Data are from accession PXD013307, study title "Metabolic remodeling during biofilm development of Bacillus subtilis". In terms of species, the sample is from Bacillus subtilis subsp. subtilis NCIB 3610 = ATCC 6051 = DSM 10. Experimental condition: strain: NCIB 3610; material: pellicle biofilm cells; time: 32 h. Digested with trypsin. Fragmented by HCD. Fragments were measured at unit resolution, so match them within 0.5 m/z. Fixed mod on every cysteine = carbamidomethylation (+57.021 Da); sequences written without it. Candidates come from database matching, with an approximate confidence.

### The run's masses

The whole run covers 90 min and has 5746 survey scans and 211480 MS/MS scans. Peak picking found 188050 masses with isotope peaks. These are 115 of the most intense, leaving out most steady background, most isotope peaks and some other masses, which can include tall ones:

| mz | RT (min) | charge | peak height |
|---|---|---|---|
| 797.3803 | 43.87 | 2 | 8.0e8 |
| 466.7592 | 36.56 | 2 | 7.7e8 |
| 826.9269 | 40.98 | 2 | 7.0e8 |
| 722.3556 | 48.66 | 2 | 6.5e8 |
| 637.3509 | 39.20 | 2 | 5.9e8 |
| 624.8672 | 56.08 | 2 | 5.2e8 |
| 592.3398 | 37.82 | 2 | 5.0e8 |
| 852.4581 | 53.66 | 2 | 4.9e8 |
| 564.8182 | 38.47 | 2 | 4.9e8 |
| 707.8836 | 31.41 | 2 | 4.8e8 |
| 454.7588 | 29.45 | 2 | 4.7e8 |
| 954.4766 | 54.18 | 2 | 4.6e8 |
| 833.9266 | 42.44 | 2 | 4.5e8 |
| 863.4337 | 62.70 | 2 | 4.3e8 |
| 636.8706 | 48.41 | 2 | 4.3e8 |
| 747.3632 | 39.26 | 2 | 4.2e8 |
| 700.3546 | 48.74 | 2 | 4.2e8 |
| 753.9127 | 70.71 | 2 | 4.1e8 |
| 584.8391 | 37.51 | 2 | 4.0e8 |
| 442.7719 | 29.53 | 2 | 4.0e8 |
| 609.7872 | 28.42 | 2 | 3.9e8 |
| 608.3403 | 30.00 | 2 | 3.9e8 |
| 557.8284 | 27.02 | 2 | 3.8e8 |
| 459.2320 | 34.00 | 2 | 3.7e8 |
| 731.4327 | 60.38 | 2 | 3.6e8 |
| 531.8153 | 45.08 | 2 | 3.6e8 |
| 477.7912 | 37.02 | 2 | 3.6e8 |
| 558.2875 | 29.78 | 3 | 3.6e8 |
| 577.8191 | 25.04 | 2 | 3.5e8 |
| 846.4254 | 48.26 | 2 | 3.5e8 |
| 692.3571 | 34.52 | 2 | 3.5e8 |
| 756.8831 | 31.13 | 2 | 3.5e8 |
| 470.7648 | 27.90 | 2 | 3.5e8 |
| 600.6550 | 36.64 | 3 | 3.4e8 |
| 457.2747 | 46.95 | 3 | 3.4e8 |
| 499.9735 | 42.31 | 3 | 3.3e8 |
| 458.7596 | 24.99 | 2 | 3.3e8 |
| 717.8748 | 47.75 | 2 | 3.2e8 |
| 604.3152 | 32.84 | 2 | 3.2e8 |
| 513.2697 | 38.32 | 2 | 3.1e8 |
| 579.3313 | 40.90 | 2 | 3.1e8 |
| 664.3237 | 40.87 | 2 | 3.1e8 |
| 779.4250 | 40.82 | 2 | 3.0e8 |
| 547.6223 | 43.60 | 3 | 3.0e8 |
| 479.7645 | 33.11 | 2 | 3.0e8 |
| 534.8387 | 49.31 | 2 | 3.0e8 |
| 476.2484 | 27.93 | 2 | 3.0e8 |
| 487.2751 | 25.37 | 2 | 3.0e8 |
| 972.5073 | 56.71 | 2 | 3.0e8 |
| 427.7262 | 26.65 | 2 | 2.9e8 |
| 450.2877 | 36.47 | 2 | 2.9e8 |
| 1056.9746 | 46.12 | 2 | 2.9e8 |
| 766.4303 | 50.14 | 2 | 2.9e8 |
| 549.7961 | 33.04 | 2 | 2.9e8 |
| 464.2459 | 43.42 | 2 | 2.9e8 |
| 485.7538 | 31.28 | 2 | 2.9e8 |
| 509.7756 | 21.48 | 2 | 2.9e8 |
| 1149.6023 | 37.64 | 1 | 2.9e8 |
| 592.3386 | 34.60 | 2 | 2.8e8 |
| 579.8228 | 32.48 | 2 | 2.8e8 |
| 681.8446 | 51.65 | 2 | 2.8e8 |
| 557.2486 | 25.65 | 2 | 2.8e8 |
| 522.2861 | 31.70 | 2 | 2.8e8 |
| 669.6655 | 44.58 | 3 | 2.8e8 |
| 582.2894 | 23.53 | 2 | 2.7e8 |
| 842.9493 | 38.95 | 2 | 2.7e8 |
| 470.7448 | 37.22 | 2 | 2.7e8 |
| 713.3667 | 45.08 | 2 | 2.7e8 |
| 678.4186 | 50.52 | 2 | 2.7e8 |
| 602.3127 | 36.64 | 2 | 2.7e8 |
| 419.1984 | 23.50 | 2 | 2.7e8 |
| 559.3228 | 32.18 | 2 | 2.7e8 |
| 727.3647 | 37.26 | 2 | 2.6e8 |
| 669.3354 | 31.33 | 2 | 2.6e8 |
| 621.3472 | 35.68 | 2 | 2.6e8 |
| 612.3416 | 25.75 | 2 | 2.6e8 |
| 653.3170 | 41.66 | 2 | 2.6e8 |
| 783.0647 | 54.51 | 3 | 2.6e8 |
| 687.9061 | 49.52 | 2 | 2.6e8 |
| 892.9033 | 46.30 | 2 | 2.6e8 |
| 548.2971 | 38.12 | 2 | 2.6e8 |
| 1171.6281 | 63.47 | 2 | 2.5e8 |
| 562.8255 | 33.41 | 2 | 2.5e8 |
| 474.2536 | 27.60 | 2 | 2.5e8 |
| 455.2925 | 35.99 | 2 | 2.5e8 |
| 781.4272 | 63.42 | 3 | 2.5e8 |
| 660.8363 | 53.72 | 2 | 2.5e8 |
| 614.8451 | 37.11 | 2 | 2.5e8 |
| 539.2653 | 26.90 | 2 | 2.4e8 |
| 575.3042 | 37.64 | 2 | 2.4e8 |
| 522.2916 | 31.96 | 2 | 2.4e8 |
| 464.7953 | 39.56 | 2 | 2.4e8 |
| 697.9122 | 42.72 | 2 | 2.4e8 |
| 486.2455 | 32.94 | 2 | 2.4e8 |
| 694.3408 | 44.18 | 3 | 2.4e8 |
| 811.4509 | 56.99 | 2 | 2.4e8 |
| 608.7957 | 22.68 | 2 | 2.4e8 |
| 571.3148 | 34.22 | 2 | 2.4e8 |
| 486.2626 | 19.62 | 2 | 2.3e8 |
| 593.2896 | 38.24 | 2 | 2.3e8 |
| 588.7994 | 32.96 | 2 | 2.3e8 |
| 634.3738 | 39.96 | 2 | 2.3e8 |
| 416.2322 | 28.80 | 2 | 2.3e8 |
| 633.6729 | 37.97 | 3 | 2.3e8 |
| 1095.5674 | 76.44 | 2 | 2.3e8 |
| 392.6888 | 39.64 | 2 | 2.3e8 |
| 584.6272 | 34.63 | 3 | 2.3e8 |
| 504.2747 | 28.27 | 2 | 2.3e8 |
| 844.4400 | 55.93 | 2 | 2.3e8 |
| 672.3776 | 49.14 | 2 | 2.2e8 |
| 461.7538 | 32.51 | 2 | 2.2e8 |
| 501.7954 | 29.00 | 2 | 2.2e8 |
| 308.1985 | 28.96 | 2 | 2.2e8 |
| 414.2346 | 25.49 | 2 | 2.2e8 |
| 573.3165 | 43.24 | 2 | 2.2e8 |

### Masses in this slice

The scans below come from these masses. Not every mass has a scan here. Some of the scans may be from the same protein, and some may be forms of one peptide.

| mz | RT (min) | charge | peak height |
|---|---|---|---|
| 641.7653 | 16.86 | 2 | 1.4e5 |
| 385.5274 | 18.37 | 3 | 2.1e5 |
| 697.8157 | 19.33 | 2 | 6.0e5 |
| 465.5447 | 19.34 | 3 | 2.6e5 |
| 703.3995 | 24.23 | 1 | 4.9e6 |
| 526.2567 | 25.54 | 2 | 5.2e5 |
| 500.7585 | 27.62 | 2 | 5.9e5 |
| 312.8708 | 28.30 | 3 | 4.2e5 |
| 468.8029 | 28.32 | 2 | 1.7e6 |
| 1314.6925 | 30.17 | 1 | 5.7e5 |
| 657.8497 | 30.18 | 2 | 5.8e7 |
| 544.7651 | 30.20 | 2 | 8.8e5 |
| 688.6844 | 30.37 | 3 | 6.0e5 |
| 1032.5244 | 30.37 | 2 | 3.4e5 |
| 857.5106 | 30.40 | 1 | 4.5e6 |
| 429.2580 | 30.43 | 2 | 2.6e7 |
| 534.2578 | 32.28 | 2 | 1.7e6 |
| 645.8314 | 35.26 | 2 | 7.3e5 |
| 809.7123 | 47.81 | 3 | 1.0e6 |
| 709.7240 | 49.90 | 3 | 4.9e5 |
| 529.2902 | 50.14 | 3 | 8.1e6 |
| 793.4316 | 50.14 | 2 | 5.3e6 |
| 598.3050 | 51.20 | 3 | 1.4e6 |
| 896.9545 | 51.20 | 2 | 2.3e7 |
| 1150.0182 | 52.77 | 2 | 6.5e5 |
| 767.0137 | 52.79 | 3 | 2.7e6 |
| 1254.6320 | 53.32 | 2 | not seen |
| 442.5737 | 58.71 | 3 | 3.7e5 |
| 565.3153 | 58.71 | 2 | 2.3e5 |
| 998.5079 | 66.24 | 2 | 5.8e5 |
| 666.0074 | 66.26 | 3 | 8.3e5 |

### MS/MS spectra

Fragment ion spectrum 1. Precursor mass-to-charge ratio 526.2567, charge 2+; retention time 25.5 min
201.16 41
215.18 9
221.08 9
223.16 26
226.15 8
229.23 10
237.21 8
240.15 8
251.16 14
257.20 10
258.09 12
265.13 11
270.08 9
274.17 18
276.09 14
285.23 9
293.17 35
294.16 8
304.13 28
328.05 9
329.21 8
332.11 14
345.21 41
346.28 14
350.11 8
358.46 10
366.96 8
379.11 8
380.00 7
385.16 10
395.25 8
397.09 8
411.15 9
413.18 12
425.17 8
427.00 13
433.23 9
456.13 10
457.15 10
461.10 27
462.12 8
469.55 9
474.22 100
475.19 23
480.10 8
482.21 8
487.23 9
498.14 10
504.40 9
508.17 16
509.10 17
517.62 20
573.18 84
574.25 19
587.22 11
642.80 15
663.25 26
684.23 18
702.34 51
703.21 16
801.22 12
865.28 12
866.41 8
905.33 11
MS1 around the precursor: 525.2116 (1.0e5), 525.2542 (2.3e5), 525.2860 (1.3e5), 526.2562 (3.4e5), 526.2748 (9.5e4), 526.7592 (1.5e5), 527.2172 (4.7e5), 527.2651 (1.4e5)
Candidates:
  EGYEVEAVR, 99%
Protein: Bifunctional ligase/repressor BirA (birA, P0CI75)
Annotated peaks:
m/z 474.22: y4
m/z 573.18: y5
m/z 702.34: y6
m/z 345.21: y3
m/z 461.10: b4-H2O
m/z 475.19: y4 13C
m/z 574.25: y5 13C
m/z 274.17: y2
m/z 703.21: y6 13C
m/z 332.11: b3-H2O
m/z 865.28: y7
m/z 433.23: y7^2+
m/z 462.12: b4-H2O 13C
m/z 350.11: b3
m/z 866.41: y7 13C

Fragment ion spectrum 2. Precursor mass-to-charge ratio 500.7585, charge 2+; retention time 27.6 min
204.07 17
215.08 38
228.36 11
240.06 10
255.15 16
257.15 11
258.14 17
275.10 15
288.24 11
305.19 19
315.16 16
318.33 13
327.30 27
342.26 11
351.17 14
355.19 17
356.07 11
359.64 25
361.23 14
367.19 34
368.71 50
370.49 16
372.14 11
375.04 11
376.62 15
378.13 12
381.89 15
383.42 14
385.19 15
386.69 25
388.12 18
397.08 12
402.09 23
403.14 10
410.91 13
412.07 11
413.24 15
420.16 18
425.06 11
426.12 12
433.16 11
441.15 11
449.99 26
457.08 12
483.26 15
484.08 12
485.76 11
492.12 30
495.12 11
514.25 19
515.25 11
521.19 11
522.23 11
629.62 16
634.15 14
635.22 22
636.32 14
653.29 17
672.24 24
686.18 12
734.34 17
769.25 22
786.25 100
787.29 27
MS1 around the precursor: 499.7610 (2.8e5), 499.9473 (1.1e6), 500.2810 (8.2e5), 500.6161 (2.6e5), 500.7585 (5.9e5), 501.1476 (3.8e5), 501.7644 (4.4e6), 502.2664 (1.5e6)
Candidates:
  TLNGTFYGK, 99%
Protein: Bifunctional ligase/repressor BirA (birA, P0CI75)
Annotated peaks:
m/z 786.25: y7
m/z 215.08: b2
m/z 367.19: y3
m/z 787.29: y7 13C
m/z 672.24: y6
m/z 514.25: y4
m/z 204.07: y2

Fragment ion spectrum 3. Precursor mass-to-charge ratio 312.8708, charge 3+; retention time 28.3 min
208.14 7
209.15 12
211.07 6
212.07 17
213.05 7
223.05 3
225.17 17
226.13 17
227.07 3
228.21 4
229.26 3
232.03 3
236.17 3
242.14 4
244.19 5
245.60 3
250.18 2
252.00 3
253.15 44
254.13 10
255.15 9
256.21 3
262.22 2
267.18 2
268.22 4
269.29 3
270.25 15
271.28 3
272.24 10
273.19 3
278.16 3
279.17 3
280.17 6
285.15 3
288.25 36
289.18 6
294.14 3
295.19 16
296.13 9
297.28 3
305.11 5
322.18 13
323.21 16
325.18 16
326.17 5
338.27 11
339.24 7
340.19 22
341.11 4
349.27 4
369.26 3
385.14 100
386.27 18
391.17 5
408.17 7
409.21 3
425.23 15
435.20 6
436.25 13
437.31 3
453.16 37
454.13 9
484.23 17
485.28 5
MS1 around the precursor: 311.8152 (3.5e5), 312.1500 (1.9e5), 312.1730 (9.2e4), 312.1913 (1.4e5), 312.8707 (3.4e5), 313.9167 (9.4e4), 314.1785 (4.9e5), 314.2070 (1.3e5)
Candidates:
  KPNLVIRP, 95%
Protein: Fructose-1,6-bisphosphatase class 2 (glpX, Q03224)
Annotated peaks:
m/z 385.14: y3
m/z 453.16: b4
m/z 340.19: b3
m/z 386.27: y3 13C
m/z 484.23: y4
m/z 322.18: b3-H2O
m/z 272.24: y2
m/z 454.13: b4 13C
m/z 485.28: y4 13C

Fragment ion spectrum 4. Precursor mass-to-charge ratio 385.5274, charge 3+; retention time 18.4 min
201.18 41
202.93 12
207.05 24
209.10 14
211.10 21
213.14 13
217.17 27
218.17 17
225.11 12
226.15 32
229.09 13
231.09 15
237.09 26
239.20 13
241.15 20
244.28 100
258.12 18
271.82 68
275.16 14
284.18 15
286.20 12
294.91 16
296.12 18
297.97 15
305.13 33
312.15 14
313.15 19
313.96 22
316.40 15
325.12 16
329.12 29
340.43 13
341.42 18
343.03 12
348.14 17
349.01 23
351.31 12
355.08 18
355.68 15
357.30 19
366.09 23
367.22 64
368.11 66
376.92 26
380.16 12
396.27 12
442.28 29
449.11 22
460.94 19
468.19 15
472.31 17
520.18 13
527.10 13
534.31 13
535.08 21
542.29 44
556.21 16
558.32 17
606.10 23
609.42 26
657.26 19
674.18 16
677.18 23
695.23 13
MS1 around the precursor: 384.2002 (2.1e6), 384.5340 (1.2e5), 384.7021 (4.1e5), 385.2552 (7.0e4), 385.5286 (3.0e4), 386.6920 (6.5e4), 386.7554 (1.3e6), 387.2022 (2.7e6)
Candidates:
  SEETVHVEPK, 95%
Protein: Uridine kinase (udk, O32033)
Annotated peaks:
m/z 244.28: y2
m/z 305.13: y5^2+
m/z 226.15: y2-H2O
m/z 217.17: b2
m/z 609.42: y5
m/z 472.31: y4
m/z 534.31: y9^2+

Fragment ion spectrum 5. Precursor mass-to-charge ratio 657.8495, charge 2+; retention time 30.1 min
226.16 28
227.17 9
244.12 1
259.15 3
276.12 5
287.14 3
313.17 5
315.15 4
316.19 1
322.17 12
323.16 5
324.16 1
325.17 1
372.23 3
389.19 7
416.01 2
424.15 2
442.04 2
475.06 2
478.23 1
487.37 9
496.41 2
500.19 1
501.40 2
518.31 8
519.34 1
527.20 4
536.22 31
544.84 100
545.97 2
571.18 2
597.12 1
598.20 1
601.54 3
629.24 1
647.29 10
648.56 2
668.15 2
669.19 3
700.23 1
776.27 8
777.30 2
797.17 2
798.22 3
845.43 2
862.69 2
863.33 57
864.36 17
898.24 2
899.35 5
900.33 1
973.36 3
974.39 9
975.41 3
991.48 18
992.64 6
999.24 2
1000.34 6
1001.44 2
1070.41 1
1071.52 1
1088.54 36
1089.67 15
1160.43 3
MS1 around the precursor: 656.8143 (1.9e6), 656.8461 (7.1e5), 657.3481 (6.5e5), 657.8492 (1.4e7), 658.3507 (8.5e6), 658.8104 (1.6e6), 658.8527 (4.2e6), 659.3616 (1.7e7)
Candidates:
  LLPQSEEEITR, 99%
Protein: Fructose-1,6-bisphosphatase class 2 (glpX, Q03224)
Annotated peaks:
m/z 544.84: y9^2+
m/z 863.33: y7
m/z 1088.54: y9
m/z 991.48: y8
m/z 864.36: y7 13C
m/z 1089.67: y9 13C
m/z 647.29: y5
m/z 227.17: b2
m/z 487.37: y8-H2O^2+
m/z 974.39: y8-NH3
m/z 776.27: y6
m/z 518.31: y4
m/z 389.19: y3
m/z 992.64: y8 13C
m/z 276.12: y2
m/z 315.15: y5-H2O^2+
m/z 973.36: y8-H2O
m/z 259.15: y2-NH3
m/z 975.41: y8-NH3 13C
m/z 372.23: y3-NH3
m/z 845.43: y7-H2O
m/z 496.41: y8^2+
m/z 777.30: y6 13C
m/z 519.34: y4 13C

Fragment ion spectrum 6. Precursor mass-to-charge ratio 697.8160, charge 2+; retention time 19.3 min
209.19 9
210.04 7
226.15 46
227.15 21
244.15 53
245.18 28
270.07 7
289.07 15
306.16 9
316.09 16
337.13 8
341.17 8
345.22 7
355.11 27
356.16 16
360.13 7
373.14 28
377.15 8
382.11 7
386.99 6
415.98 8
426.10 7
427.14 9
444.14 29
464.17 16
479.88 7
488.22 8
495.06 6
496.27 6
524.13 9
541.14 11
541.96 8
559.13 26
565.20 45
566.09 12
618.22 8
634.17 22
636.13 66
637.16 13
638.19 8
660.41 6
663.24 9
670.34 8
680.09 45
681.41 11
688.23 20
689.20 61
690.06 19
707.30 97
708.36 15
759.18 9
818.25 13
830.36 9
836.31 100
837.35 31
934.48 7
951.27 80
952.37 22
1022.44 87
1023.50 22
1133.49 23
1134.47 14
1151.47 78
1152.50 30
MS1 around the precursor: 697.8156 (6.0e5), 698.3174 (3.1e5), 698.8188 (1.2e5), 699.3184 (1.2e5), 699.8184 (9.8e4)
Candidates:
  KDEADEAATSAMR, 99%
Protein: Fructose-1,6-bisphosphatase class 2 (glpX, Q03224)
Annotated peaks:
m/z 836.31: y8
m/z 707.30: y7
m/z 1022.44: y10
m/z 951.27: y9
m/z 1151.47: y11
m/z 636.13: y6
m/z 244.15: b2
m/z 226.15: b2-H2O
m/z 565.20: y5
m/z 837.35: y8 13C
m/z 1152.50: y11 13C
m/z 444.14: b4
m/z 373.14: b3
m/z 355.11: b3-H2O
m/z 559.13: b5
m/z 952.37: y9 13C
m/z 1023.50: y10 13C
m/z 634.17: y12^2+
m/z 688.23: b6
m/z 464.17: y4
m/z 289.07: y2-NH3
m/z 708.36: y7 13C
m/z 637.16: y6 13C
m/z 566.09: y5 13C
m/z 541.14: b5-H2O
m/z 759.18: b7
m/z 306.16: y2
m/z 427.14: b4-NH3
m/z 830.36: b8
m/z 618.22: y6-H2O
m/z 377.15: y3
m/z 934.48: y9-NH3
m/z 360.13: y3-NH3
m/z 426.10: b4-H2O

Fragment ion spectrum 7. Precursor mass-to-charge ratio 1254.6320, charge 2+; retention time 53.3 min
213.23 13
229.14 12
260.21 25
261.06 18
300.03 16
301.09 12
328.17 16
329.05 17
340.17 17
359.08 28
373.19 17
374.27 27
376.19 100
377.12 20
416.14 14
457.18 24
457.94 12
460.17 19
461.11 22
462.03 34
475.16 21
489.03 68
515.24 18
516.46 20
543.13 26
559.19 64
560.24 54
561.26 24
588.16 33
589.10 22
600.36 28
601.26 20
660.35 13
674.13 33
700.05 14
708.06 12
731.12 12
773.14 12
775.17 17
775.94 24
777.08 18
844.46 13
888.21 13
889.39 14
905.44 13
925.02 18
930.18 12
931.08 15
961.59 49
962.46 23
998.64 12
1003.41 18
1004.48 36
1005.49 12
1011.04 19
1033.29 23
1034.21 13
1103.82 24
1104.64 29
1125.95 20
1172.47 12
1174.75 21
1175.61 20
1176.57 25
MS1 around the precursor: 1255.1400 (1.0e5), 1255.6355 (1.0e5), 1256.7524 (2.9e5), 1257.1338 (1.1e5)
Candidates:
  MEDLVKGDDAIFAATGVTDGELLK, 99%
Protein: Fructose-1,6-bisphosphatase class 2 (glpX, Q03224)
Annotated peaks:
m/z 376.19: b3
m/z 489.03: b4
m/z 559.19: y5
m/z 674.13: y6
m/z 588.16: b5
m/z 260.21: y2
m/z 461.11: a4
m/z 1174.75: y12
m/z 377.12: b3 13C
m/z 1003.41: b9
m/z 373.19: y3

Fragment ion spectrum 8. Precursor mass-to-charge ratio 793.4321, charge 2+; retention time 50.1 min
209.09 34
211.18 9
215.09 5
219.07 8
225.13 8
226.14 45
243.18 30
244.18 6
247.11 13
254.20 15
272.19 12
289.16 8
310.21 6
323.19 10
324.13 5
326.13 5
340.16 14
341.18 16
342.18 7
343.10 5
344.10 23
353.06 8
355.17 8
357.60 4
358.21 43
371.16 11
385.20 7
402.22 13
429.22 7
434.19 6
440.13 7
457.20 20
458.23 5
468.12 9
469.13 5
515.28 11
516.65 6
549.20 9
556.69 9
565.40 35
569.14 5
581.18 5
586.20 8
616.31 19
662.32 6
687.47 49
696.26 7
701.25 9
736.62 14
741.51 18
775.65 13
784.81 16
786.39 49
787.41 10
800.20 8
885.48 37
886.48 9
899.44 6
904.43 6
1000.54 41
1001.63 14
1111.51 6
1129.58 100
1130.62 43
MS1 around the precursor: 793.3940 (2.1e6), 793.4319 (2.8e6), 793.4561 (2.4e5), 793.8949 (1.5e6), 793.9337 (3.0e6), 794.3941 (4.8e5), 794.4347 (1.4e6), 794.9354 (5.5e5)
Candidates:
  NKDVEDVVATILNR, 99%
Protein: Fructose-1,6-bisphosphatase class 2 (glpX, Q03224)
Annotated peaks:
m/z 1129.58: y10
m/z 786.39: y7
m/z 687.47: y6
m/z 226.14: b2-NH3
m/z 1130.62: y10 13C
m/z 358.21: b3
m/z 1000.54: y9
m/z 885.48: y8
m/z 565.40: y10^2+
m/z 243.18: b2
m/z 457.20: b4
m/z 616.31: y5
m/z 341.18: b3-NH3
m/z 1001.63: y9 13C
m/z 340.16: b3-H2O
m/z 736.62: y13^2+
m/z 402.22: y3
m/z 272.19: y2-NH3
m/z 515.28: y4
m/z 787.41: y7 13C
m/z 701.25: b6
m/z 886.48: y8 13C
m/z 800.20: b7
m/z 289.16: y2
m/z 225.13: b2-H2O
m/z 586.20: b5
m/z 440.13: b4-NH3
m/z 429.22: a4
m/z 385.20: y3-NH3
m/z 1111.51: y10-H2O
m/z 434.19: y8-H2O^2+
m/z 899.44: b8
m/z 458.23: b4 13C
m/z 569.14: b5-NH3
m/z 215.09: a2

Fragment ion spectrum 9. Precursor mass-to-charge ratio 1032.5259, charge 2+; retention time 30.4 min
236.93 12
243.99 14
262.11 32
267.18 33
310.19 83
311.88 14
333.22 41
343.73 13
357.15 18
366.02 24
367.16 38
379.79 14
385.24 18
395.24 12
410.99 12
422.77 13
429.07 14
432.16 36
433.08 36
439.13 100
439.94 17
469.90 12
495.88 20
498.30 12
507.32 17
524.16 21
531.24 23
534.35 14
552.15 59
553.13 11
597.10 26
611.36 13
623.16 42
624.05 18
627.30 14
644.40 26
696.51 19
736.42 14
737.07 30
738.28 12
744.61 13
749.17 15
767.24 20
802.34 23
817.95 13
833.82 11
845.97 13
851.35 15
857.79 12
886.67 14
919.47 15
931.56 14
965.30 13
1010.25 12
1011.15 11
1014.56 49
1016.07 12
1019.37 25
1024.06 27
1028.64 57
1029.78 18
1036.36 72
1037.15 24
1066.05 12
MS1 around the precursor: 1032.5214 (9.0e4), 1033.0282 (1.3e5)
Candidates:
  TAHELANNNAPEGTLVVADK, 99%
Protein: Bifunctional ligase/repressor BirA (birA, P0CI75)
Annotated peaks:
m/z 439.13: b4
m/z 310.19: b3
m/z 1036.36: b10
m/z 552.15: b5
m/z 1028.64: y10
m/z 623.16: b6
m/z 333.22: y3
m/z 432.16: y4
m/z 262.11: y2
m/z 737.07: b7
m/z 644.40: y6
m/z 1019.37: b10-NH3
m/z 802.34: y8
m/z 531.24: y5
m/z 524.16: a5
m/z 624.05: b6 13C
m/z 1029.78: y10 13C
m/z 439.94: b4 13C
m/z 851.35: b8
m/z 931.56: y9
m/z 627.30: y6-NH3
m/z 965.30: b9
m/z 553.13: b5 13C

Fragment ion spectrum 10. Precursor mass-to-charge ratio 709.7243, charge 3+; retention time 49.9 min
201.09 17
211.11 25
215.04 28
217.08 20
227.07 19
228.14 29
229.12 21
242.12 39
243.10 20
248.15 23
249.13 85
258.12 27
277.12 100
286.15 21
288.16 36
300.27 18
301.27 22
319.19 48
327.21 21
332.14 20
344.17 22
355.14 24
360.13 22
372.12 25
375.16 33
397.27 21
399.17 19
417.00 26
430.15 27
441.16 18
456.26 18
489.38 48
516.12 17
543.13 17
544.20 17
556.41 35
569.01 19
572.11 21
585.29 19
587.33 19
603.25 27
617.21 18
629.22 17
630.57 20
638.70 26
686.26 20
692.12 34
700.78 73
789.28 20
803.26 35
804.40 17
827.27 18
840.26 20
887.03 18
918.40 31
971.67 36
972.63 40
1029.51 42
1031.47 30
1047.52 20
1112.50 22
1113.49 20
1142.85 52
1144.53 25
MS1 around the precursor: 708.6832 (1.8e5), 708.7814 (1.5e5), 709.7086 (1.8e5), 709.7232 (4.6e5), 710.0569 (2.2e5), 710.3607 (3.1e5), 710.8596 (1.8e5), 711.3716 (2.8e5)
Candidates:
  ALGIDDEGVLLLETNEGIKK, 99%
Protein: Bifunctional ligase/repressor BirA (birA, P0CI75)
Annotated peaks:
m/z 242.12: b3
m/z 971.67: y18^2+
m/z 918.40: y8
m/z 1031.47: y9
m/z 258.12: y2-NH3
m/z 1144.53: y10
m/z 355.14: b4
m/z 327.21: a4
m/z 789.28: y7
m/z 686.26: y19^3+ or a7
m/z 585.29: b6
m/z 887.03: y16^2+
m/z 629.22: y11^2+

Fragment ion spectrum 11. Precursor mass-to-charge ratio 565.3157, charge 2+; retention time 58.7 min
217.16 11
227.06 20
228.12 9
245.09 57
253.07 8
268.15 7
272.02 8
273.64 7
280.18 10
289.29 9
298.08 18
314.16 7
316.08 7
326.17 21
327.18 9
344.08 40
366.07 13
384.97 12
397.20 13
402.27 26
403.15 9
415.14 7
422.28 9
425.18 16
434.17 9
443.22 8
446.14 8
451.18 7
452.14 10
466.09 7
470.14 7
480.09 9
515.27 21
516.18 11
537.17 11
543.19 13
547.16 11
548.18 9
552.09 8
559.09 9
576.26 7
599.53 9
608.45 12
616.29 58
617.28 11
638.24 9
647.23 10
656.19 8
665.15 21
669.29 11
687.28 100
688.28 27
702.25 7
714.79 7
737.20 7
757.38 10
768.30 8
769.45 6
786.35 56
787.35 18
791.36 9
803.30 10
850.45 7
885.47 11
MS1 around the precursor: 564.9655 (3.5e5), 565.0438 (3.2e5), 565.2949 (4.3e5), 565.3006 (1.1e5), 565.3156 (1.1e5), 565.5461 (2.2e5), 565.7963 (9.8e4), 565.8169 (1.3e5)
Relative to scan 8, this peptide measures about 456.23 Da lighter. Recurring here: that scan's y3, y4, y5, y6, y7 and y8. Shifted by that mass: that scan's b6 to 245.09 (b2 here), b7 to 344.08 (b3 here).
Candidates:
  EDVVATILNR, 99%
Protein: Fructose-1,6-bisphosphatase class 2 (glpX, Q03224)
Annotated peaks:
m/z 687.28: y6
m/z 616.29: y5
m/z 245.09: b2
m/z 786.35: y7
m/z 344.08: b3
m/z 688.28: y6 13C
m/z 402.27: y3
m/z 326.17: b3-H2O
m/z 515.27: y4
m/z 227.06: b2-H2O
m/z 787.35: y7 13C
m/z 425.18: b4-H2O
m/z 617.28: y5 13C
m/z 885.47: y8
m/z 403.15: y3 13C
m/z 272.02: y2-NH3
m/z 316.08: a3
m/z 415.14: a4

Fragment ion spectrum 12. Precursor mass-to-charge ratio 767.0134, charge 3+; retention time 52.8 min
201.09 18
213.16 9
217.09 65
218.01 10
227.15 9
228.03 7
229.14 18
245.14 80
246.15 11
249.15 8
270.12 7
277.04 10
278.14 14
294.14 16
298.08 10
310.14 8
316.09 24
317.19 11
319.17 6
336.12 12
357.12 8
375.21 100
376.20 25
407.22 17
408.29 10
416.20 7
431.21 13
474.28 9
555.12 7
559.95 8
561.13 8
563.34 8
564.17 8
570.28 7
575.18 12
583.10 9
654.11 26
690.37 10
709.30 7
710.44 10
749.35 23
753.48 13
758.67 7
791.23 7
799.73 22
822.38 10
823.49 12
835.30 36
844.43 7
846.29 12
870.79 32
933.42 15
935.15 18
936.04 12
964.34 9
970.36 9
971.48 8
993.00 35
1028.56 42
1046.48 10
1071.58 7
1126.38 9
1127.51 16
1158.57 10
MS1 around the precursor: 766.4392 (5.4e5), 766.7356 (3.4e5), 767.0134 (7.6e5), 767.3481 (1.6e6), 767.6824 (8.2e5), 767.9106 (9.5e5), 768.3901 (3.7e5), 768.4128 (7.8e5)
Candidates:
  DEADEAATSAMRDVFDTVPMK, 99%
Protein: Fructose-1,6-bisphosphatase class 2 (glpX, Q03224)
Annotated peaks:
m/z 375.21: y3
m/z 245.14: b2
m/z 217.09: a2
m/z 835.30: y15^2+
m/z 870.79: y16^2+
m/z 376.20: y3 13C
m/z 316.09: b3
m/z 749.35: y13^2+
m/z 799.73: y14^2+
m/z 935.15: y17^2+
m/z 278.14: y2
m/z 431.21: b4
m/z 298.08: b3-H2O
m/z 690.37: y6
m/z 474.28: y4
m/z 227.15: b2-H2O
m/z 357.12: y3-H2O

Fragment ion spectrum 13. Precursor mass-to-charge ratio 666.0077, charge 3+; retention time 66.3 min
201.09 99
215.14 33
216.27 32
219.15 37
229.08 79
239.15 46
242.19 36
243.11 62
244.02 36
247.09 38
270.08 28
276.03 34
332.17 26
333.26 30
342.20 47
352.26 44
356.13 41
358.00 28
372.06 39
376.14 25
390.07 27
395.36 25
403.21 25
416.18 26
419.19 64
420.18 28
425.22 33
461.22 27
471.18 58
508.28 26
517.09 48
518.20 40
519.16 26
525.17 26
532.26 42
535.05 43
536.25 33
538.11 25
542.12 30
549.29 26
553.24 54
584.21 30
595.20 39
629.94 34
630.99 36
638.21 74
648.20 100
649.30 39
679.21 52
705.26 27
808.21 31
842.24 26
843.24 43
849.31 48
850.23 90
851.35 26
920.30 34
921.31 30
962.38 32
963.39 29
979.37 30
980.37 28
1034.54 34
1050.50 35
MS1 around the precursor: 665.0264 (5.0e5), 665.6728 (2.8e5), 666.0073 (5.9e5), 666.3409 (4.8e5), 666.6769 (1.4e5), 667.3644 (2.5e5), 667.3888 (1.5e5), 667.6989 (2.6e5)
Candidates:
  DLIELFSQAGNEFISGQK, 99%
Protein: Bifunctional ligase/repressor BirA (birA, P0CI75)
Annotated peaks:
m/z 201.09: a2
m/z 229.08: b2
m/z 419.19: y4
m/z 471.18: b4
m/z 679.21: y6
m/z 342.20: b3
m/z 532.26: y5
m/z 1050.50: y10
m/z 584.21: b5
m/z 979.37: y9
m/z 332.17: y3
m/z 538.11: b10^2+

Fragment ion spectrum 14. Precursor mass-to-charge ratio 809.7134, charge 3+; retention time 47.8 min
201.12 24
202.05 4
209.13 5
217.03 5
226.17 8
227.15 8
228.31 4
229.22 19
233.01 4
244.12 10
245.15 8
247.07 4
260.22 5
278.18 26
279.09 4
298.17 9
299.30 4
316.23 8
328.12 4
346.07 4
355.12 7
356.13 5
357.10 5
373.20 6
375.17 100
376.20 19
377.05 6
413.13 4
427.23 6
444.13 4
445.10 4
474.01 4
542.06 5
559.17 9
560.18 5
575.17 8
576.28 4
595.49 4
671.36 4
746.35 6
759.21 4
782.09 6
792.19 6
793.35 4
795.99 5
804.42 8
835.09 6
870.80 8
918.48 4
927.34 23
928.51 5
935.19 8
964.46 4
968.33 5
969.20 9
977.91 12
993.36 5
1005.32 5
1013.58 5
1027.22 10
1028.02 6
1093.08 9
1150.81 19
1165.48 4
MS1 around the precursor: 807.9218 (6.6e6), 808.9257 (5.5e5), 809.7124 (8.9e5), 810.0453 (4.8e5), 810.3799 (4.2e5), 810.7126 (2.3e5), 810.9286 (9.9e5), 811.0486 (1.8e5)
Relative to scan 12, the neutral mass is about 128.10 Da heavier. Recurring here: that scan's y2, y3, y15^2+ and y16^2+. Shifted by that mass: that scan's b2 to 373.20 (b3 here), b3 to 444.13 (b4 here), b4 to 559.17 (b5 here).
Candidates:
  KDEADEAATSAMRDVFDTVPMK, 99%
Protein: Fructose-1,6-bisphosphatase class 2 (glpX, Q03224)
Annotated peaks:
m/z 375.17: y3
m/z 278.18: y2
m/z 927.34: b17^2+
m/z 376.20: y3 13C
m/z 977.91: b18^2+
m/z 244.12: b2
m/z 1027.22: b19^2+
m/z 559.17: b5
m/z 870.80: y16^2+
m/z 575.17: y5
m/z 226.17: b2-H2O
m/z 355.12: b3-H2O
m/z 835.09: y15^2+
m/z 746.35: b14^2+
m/z 373.20: b3
m/z 427.23: b4-NH3
m/z 795.99: b15^2+
m/z 759.21: b7
m/z 576.28: y5 13C
m/z 444.13: b4

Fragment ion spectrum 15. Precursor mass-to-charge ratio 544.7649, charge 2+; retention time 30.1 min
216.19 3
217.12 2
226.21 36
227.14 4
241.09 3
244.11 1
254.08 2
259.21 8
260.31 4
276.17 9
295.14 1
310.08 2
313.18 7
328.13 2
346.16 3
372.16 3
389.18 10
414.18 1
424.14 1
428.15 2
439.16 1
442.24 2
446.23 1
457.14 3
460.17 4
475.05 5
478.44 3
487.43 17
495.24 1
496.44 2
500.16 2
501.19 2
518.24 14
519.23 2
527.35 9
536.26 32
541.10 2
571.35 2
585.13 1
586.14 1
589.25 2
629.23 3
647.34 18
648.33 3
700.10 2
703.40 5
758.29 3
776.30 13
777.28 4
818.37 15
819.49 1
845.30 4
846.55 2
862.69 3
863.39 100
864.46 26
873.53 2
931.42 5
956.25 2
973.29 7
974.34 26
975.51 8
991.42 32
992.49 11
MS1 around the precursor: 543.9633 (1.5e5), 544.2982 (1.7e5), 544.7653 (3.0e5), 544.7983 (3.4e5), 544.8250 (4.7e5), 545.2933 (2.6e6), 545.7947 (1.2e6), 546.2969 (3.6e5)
Compared with scan 5, this peptide measures about 226.17 Da lighter. The two peak together, so the shorter may have broken off the longer in the ion source. Shared peaks include that scan's y2, y3, y4, y5, y6, y7 and y8.
Candidates:
  PQSEEEITR, 99%
Protein: Fructose-1,6-bisphosphatase class 2 (glpX, Q03224)
Annotated peaks:
m/z 863.39: y7
m/z 226.21: b2
m/z 991.42: y8
m/z 864.46: y7 13C
m/z 974.34: y8-NH3
m/z 647.34: y5
m/z 487.43: y8-H2O^2+
m/z 518.24: y4
m/z 776.30: y6
m/z 992.49: y8 13C
m/z 389.18: y3
m/z 276.17: y2
m/z 259.21: y2-NH3
m/z 975.51: y8-NH3 13C
m/z 313.18: b3
m/z 845.30: y7-H2O
m/z 777.28: y6 13C
m/z 648.33: y5 13C
m/z 629.23: y5-H2O
m/z 372.16: y3-NH3
m/z 758.29: y6-H2O
m/z 501.19: y4-NH3
m/z 519.23: y4 13C
m/z 442.24: b4
m/z 424.14: b4-H2O
m/z 295.14: b3-H2O

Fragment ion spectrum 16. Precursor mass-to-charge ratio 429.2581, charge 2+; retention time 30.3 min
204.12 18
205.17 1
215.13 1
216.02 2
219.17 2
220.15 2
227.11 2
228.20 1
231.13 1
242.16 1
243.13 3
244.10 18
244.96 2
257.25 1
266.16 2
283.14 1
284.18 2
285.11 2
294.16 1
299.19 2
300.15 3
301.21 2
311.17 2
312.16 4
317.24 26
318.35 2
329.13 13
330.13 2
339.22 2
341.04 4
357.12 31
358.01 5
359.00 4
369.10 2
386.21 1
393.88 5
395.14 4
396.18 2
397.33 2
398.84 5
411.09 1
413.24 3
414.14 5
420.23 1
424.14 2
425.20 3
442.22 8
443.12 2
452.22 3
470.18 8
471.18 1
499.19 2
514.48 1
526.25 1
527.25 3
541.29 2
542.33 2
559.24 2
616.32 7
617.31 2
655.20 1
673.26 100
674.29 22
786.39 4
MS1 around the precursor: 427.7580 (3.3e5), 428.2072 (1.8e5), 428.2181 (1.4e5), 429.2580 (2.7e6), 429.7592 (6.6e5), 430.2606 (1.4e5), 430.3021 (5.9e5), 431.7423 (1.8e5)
Candidates:
  ALGGEIIGK, 95%
Protein: Fructose-1,6-bisphosphatase class 2 (glpX, Q03224)
Annotated peaks:
m/z 673.26: y7
m/z 317.24: y3
m/z 674.29: y7 13C
m/z 204.12: y2
m/z 616.32: y6
m/z 393.88: y8^2+
m/z 786.39: y8
m/z 413.24: y4-NH3
m/z 542.33: y5-NH3
m/z 617.31: y6 13C

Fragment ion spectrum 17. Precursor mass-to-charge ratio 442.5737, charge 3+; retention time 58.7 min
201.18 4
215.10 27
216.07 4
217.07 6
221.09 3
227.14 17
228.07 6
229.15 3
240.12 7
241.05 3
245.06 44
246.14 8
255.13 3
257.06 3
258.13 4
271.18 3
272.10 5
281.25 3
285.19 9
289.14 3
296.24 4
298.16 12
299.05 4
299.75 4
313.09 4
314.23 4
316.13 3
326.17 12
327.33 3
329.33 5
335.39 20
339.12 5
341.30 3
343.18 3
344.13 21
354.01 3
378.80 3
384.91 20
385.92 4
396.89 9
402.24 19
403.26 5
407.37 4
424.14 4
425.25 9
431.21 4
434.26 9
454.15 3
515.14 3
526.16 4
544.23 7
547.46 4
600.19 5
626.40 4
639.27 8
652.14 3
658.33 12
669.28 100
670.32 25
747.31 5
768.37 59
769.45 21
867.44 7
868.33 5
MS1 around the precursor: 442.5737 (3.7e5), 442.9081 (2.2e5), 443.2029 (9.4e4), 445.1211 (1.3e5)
Against scan 8, the neutral mass is about 260.15 Da lighter. The peaks in common include scan 8's y2, y3 and y4.
Candidates:
  DVEDVVAT(-18.01)ILNR, 90%
Protein: Fructose-1,6-bisphosphatase class 2 (glpX, Q03224)
Annotated peaks:
m/z 669.28: y6
m/z 768.37: y7
m/z 215.10: b2
m/z 670.32: y6 13C
m/z 769.45: y7 13C
m/z 344.13: b3
m/z 384.91: y7^2+
m/z 335.39: y6^2+
m/z 402.24: y3
m/z 326.17: b3-H2O or y6-H2O^2+
m/z 425.25: y8-H2O^2+
m/z 434.26: y8^2+
m/z 867.44: y8
m/z 403.26: y3 13C
m/z 289.14: y2
m/z 316.13: a3
m/z 515.14: y4

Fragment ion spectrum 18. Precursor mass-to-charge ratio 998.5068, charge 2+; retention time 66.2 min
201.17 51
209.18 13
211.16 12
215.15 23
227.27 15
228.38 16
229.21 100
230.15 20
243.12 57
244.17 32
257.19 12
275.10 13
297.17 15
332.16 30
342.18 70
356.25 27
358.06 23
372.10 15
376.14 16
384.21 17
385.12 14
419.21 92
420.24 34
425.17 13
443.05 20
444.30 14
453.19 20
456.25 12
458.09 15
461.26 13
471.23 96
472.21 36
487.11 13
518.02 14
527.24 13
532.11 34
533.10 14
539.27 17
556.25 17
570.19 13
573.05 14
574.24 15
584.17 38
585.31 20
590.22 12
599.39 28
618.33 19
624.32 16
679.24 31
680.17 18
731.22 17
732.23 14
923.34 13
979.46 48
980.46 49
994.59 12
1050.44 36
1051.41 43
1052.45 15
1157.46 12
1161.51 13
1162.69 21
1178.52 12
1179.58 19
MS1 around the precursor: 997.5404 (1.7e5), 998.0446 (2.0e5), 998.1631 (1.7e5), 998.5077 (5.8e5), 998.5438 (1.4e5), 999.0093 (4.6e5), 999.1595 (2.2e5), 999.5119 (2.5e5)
The same neutral mass as scan 13, at another charge and at about the same time. Recurring here: scan 13's b4, b5, y3, y4, y5, y6, y9 and y10.
Candidates:
  DLIELFSQAGNEFISGQK, 99%
Protein: Bifunctional ligase/repressor BirA (birA, P0CI75)
Annotated peaks:
m/z 229.21: b2
m/z 471.23: b4
m/z 419.21: y4
m/z 342.18: b3
m/z 201.17: a2
m/z 979.46: y9
m/z 584.17: b5
m/z 472.21: b4 13C
m/z 1050.44: y10
m/z 420.24: y4 13C
m/z 532.11: y5
m/z 679.24: y6
m/z 332.16: y3
m/z 453.19: b4-H2O
m/z 556.25: a5
m/z 731.22: b6
m/z 533.10: y5 13C
m/z 1161.51: y11-NH3
m/z 275.10: y2
m/z 1178.52: y11
m/z 211.16: b2-H2O
m/z 257.19: y2-H2O

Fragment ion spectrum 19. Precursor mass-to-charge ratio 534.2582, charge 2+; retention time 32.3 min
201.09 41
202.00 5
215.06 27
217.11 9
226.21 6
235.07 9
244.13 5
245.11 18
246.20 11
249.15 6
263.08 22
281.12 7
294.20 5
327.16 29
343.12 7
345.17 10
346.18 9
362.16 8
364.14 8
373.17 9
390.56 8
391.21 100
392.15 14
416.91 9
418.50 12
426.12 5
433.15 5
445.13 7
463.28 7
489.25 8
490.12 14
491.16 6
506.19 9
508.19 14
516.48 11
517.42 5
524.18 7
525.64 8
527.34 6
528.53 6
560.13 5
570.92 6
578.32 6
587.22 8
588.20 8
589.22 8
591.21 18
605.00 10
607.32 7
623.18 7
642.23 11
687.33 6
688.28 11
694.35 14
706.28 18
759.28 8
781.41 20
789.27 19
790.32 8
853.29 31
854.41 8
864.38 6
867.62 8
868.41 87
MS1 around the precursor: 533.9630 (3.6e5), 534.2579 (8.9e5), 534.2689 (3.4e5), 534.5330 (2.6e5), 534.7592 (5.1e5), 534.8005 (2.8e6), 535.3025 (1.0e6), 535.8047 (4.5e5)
Candidates:
  DVFDTVPM(+15.99)K, 99%
Protein: Fructose-1,6-bisphosphatase class 2 (glpX, Q03224)
Annotated peaks:
m/z 391.21: y3
m/z 853.29: y7
m/z 215.06: b2
m/z 706.28: y6
m/z 591.21: y5
m/z 490.12: y4
m/z 392.15: y3 13C
m/z 688.28: y6-H2O
m/z 373.17: y3-H2O
m/z 362.16: b3
m/z 854.41: y7 13C
m/z 578.32: b5
m/z 491.16: y4 13C
m/z 294.20: y2
m/z 560.13: b5-H2O

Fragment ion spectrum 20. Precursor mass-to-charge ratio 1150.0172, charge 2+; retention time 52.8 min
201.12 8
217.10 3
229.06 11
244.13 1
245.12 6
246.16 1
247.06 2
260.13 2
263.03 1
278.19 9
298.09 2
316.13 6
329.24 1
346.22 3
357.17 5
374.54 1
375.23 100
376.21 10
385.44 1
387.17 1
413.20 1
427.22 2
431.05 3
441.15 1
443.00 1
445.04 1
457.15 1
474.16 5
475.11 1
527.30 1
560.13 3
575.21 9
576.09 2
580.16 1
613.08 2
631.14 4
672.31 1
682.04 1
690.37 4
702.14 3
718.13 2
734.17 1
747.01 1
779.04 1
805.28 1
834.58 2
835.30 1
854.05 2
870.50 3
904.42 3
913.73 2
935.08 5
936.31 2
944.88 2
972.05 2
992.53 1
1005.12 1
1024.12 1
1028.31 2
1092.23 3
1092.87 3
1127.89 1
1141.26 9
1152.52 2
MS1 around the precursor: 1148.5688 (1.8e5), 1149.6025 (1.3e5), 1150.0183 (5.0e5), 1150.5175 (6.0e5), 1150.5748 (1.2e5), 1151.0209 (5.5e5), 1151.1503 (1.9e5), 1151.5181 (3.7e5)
Same neutral mass as scan 12, at another charge and at about the same time. Recurring here: that scan's b3, b4, y2, y3, y4, y6, y16^2+ and y17^2+.
Candidates:
  DEADEAATSAMRDVFDTVPMK, 99%
Protein: Fructose-1,6-bisphosphatase class 2 (glpX, Q03224)
Annotated peaks:
m/z 375.23: y3
m/z 376.21: y3 13C
m/z 1141.26: precursor-H2O^2+
m/z 575.21: y5
m/z 278.19: y2
m/z 245.12: b2
m/z 316.13: b3
m/z 935.08: y17^2+
m/z 357.17: y3-H2O
m/z 474.16: y4
m/z 631.14: b6
m/z 690.37: y6
m/z 560.13: b5
m/z 431.05: b4
m/z 870.50: y16^2+
m/z 702.14: b7
m/z 217.10: a2
m/z 1092.23: b11
m/z 260.13: y2-H2O
m/z 576.09: y5 13C
m/z 475.11: y4 13C

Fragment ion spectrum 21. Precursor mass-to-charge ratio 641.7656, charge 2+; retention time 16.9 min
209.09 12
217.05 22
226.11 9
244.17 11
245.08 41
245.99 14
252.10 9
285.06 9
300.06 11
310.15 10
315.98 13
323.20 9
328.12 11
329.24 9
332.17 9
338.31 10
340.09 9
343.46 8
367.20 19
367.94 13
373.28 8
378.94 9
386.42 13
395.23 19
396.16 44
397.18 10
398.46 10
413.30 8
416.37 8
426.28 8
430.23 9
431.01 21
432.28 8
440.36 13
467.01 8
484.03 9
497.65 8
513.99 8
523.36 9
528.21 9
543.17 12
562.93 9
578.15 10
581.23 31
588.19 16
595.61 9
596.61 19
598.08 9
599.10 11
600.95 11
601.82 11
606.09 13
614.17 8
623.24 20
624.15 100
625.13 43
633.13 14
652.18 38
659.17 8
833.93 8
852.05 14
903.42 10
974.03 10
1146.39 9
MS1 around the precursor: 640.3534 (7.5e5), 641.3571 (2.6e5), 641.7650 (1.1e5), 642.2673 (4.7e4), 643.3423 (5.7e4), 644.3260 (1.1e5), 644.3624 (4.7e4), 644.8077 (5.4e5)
Compared with scan 12, the neutral mass is about 1016.50 Da lighter. Recurring here: scan 12's b2, b3 and b4.
Candidates:
  DEADEAATSAM(+15.99)R, 90%
Protein: Fructose-1,6-bisphosphatase class 2 (glpX, Q03224)
Annotated peaks:
m/z 245.08: b2
m/z 652.18: y6
m/z 581.23: y5
m/z 217.05: a2
m/z 431.01: b4
m/z 315.98: b3
m/z 614.17: b6-NH3

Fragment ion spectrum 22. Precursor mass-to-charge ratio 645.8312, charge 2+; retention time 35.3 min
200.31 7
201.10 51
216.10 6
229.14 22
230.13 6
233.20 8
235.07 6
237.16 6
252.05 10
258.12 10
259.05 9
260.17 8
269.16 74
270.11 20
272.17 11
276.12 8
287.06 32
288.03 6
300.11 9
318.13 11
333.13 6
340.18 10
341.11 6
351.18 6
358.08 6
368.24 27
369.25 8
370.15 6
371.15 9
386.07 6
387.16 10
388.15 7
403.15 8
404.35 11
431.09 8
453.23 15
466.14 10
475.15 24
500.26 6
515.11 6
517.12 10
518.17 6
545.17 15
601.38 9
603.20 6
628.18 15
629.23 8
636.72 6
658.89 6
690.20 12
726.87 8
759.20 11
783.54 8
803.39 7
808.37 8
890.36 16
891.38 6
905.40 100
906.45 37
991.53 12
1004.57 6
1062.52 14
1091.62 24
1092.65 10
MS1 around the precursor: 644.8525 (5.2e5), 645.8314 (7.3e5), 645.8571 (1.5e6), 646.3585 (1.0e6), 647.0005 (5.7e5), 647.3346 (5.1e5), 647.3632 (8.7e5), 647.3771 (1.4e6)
Candidates:
  DIATSLSQAAGEK, 99%
Protein: Bifunctional ligase/repressor BirA (birA, P0CI75)
Annotated peaks:
m/z 201.10: a2
m/z 475.15: y5
m/z 229.14: b2
m/z 890.36: y9
m/z 1062.52: y11
m/z 690.20: y7
m/z 991.53: y10
m/z 272.17: a3
m/z 404.35: y4
m/z 258.12: y2-H2O
m/z 387.16: y4-NH3
m/z 601.38: b6
m/z 300.11: b3
m/z 276.12: y2
m/z 803.39: y8
m/z 636.72: precursor-H2O^2+
m/z 333.13: y3
m/z 603.20: y6
m/z 386.07: y4-H2O
m/z 891.38: y9 13C

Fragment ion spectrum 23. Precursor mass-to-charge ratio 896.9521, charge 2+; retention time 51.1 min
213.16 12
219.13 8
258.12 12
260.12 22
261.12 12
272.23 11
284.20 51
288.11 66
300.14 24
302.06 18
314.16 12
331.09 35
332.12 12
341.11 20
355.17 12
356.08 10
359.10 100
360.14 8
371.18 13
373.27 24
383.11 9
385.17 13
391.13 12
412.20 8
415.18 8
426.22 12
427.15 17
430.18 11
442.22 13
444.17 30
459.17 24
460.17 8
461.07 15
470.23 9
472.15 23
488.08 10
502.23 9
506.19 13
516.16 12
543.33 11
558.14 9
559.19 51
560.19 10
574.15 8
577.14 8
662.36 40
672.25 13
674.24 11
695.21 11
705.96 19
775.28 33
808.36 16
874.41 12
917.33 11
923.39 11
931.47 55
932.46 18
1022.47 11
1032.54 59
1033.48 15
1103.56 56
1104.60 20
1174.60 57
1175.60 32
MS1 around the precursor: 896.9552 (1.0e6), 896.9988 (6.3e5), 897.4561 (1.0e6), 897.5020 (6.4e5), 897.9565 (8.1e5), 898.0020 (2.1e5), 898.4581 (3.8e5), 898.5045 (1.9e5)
Relative to scan 7, this peptide measures about 715.36 Da lighter. Shared peaks include that scan's y2, y3, y5, y6 and y12. Shifted by that mass: that scan's b9 to 288.11 (b3 here).
Candidates:
  GDDAIFAATGVTDGELLK, 99%
Protein: Fructose-1,6-bisphosphatase class 2 (glpX, Q03224)
Annotated peaks:
m/z 359.10: b4
m/z 288.11: b3
m/z 1032.54: y10
m/z 1174.60: y12
m/z 1103.56: y11
m/z 931.47: y9
m/z 559.19: y5
m/z 331.09: a4
m/z 775.28: y7
m/z 1175.60: y12 13C
m/z 444.17: a5
m/z 373.27: y3
m/z 472.15: b5
m/z 260.12: y2
m/z 341.11: b4-H2O
m/z 1104.60: y11 13C
m/z 932.46: y9 13C
m/z 1033.48: y10 13C
m/z 672.25: b7-H2O
m/z 355.17: y3-H2O
m/z 874.41: y8
m/z 674.24: y6
m/z 560.19: y5 13C
m/z 502.23: y4
m/z 360.14: b4 13C

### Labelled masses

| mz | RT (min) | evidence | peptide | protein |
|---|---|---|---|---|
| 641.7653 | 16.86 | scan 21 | DEADEAATSAM(+15.99)R | glpX |
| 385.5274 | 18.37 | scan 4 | SEETVHVEPK | udk |
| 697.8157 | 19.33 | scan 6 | KDEADEAATSAMR | glpX |
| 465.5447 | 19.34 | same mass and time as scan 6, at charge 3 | KDEADEAATSAMR | glpX |
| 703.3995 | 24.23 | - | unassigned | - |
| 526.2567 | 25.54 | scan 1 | EGYEVEAVR | birA |
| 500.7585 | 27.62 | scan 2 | TLNGTFYGK | birA |
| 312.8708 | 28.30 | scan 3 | KPNLVIRP | glpX |
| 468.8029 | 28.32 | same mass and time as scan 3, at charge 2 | KPNLVIRP | glpX |
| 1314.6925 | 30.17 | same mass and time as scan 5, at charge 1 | LLPQSEEEITR | glpX |
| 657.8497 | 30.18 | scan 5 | LLPQSEEEITR | glpX |
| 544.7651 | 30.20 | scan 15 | PQSEEEITR | glpX |
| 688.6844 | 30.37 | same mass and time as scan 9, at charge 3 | TAHELANNNAPEGTLVVADK | birA |
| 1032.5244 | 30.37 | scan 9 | TAHELANNNAPEGTLVVADK | birA |
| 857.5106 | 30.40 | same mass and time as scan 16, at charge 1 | ALGGEIIGK | glpX |
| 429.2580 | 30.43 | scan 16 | ALGGEIIGK | glpX |
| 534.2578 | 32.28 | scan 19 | DVFDTVPM(+15.99)K | glpX |
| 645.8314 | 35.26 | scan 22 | DIATSLSQAAGEK | birA |
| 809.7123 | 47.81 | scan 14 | KDEADEAATSAMRDVFDTVPMK | glpX |
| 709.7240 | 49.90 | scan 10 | ALGIDDEGVLLLETNEGIKK | birA |
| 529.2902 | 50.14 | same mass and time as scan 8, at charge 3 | NKDVEDVVATILNR | glpX |
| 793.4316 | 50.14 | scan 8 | NKDVEDVVATILNR | glpX |
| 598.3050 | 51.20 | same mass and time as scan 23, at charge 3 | GDDAIFAATGVTDGELLK | glpX |
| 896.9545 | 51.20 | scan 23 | GDDAIFAATGVTDGELLK | glpX |
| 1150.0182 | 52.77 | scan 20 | DEADEAATSAMRDVFDTVPMK | glpX |
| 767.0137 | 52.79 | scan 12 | DEADEAATSAMRDVFDTVPMK | glpX |
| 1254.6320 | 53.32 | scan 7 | MEDLVKGDDAIFAATGVTDGELLK | glpX |
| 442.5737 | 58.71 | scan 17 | DVEDVVAT(-18.01)ILNR | glpX |
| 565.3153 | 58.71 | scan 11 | EDVVATILNR | glpX |
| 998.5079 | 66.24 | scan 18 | DLIELFSQAGNEFISGQK | birA |
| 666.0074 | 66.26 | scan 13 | DLIELFSQAGNEFISGQK | birA |

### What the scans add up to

- Scans 1, 2, 9, 10, 13, 18 and 22: 6 peptides of Bifunctional ligase/repressor BirA (birA, P0CI75). These scans cover residues 8-25, 47-55, 98-117, 228-240 and 288-316 of its 325 residues.
- Scans 3, 5, 6, 7, 8, 11, 12, 14, 15, 16, 17, 19, 20, 21 and 23: 14 peptides of Fructose-1,6-bisphosphatase class 2 (glpX, Q03224). These scans cover residues 29-50, 151-164, 223-242, 256-279 and 314-321 of its 321 residues.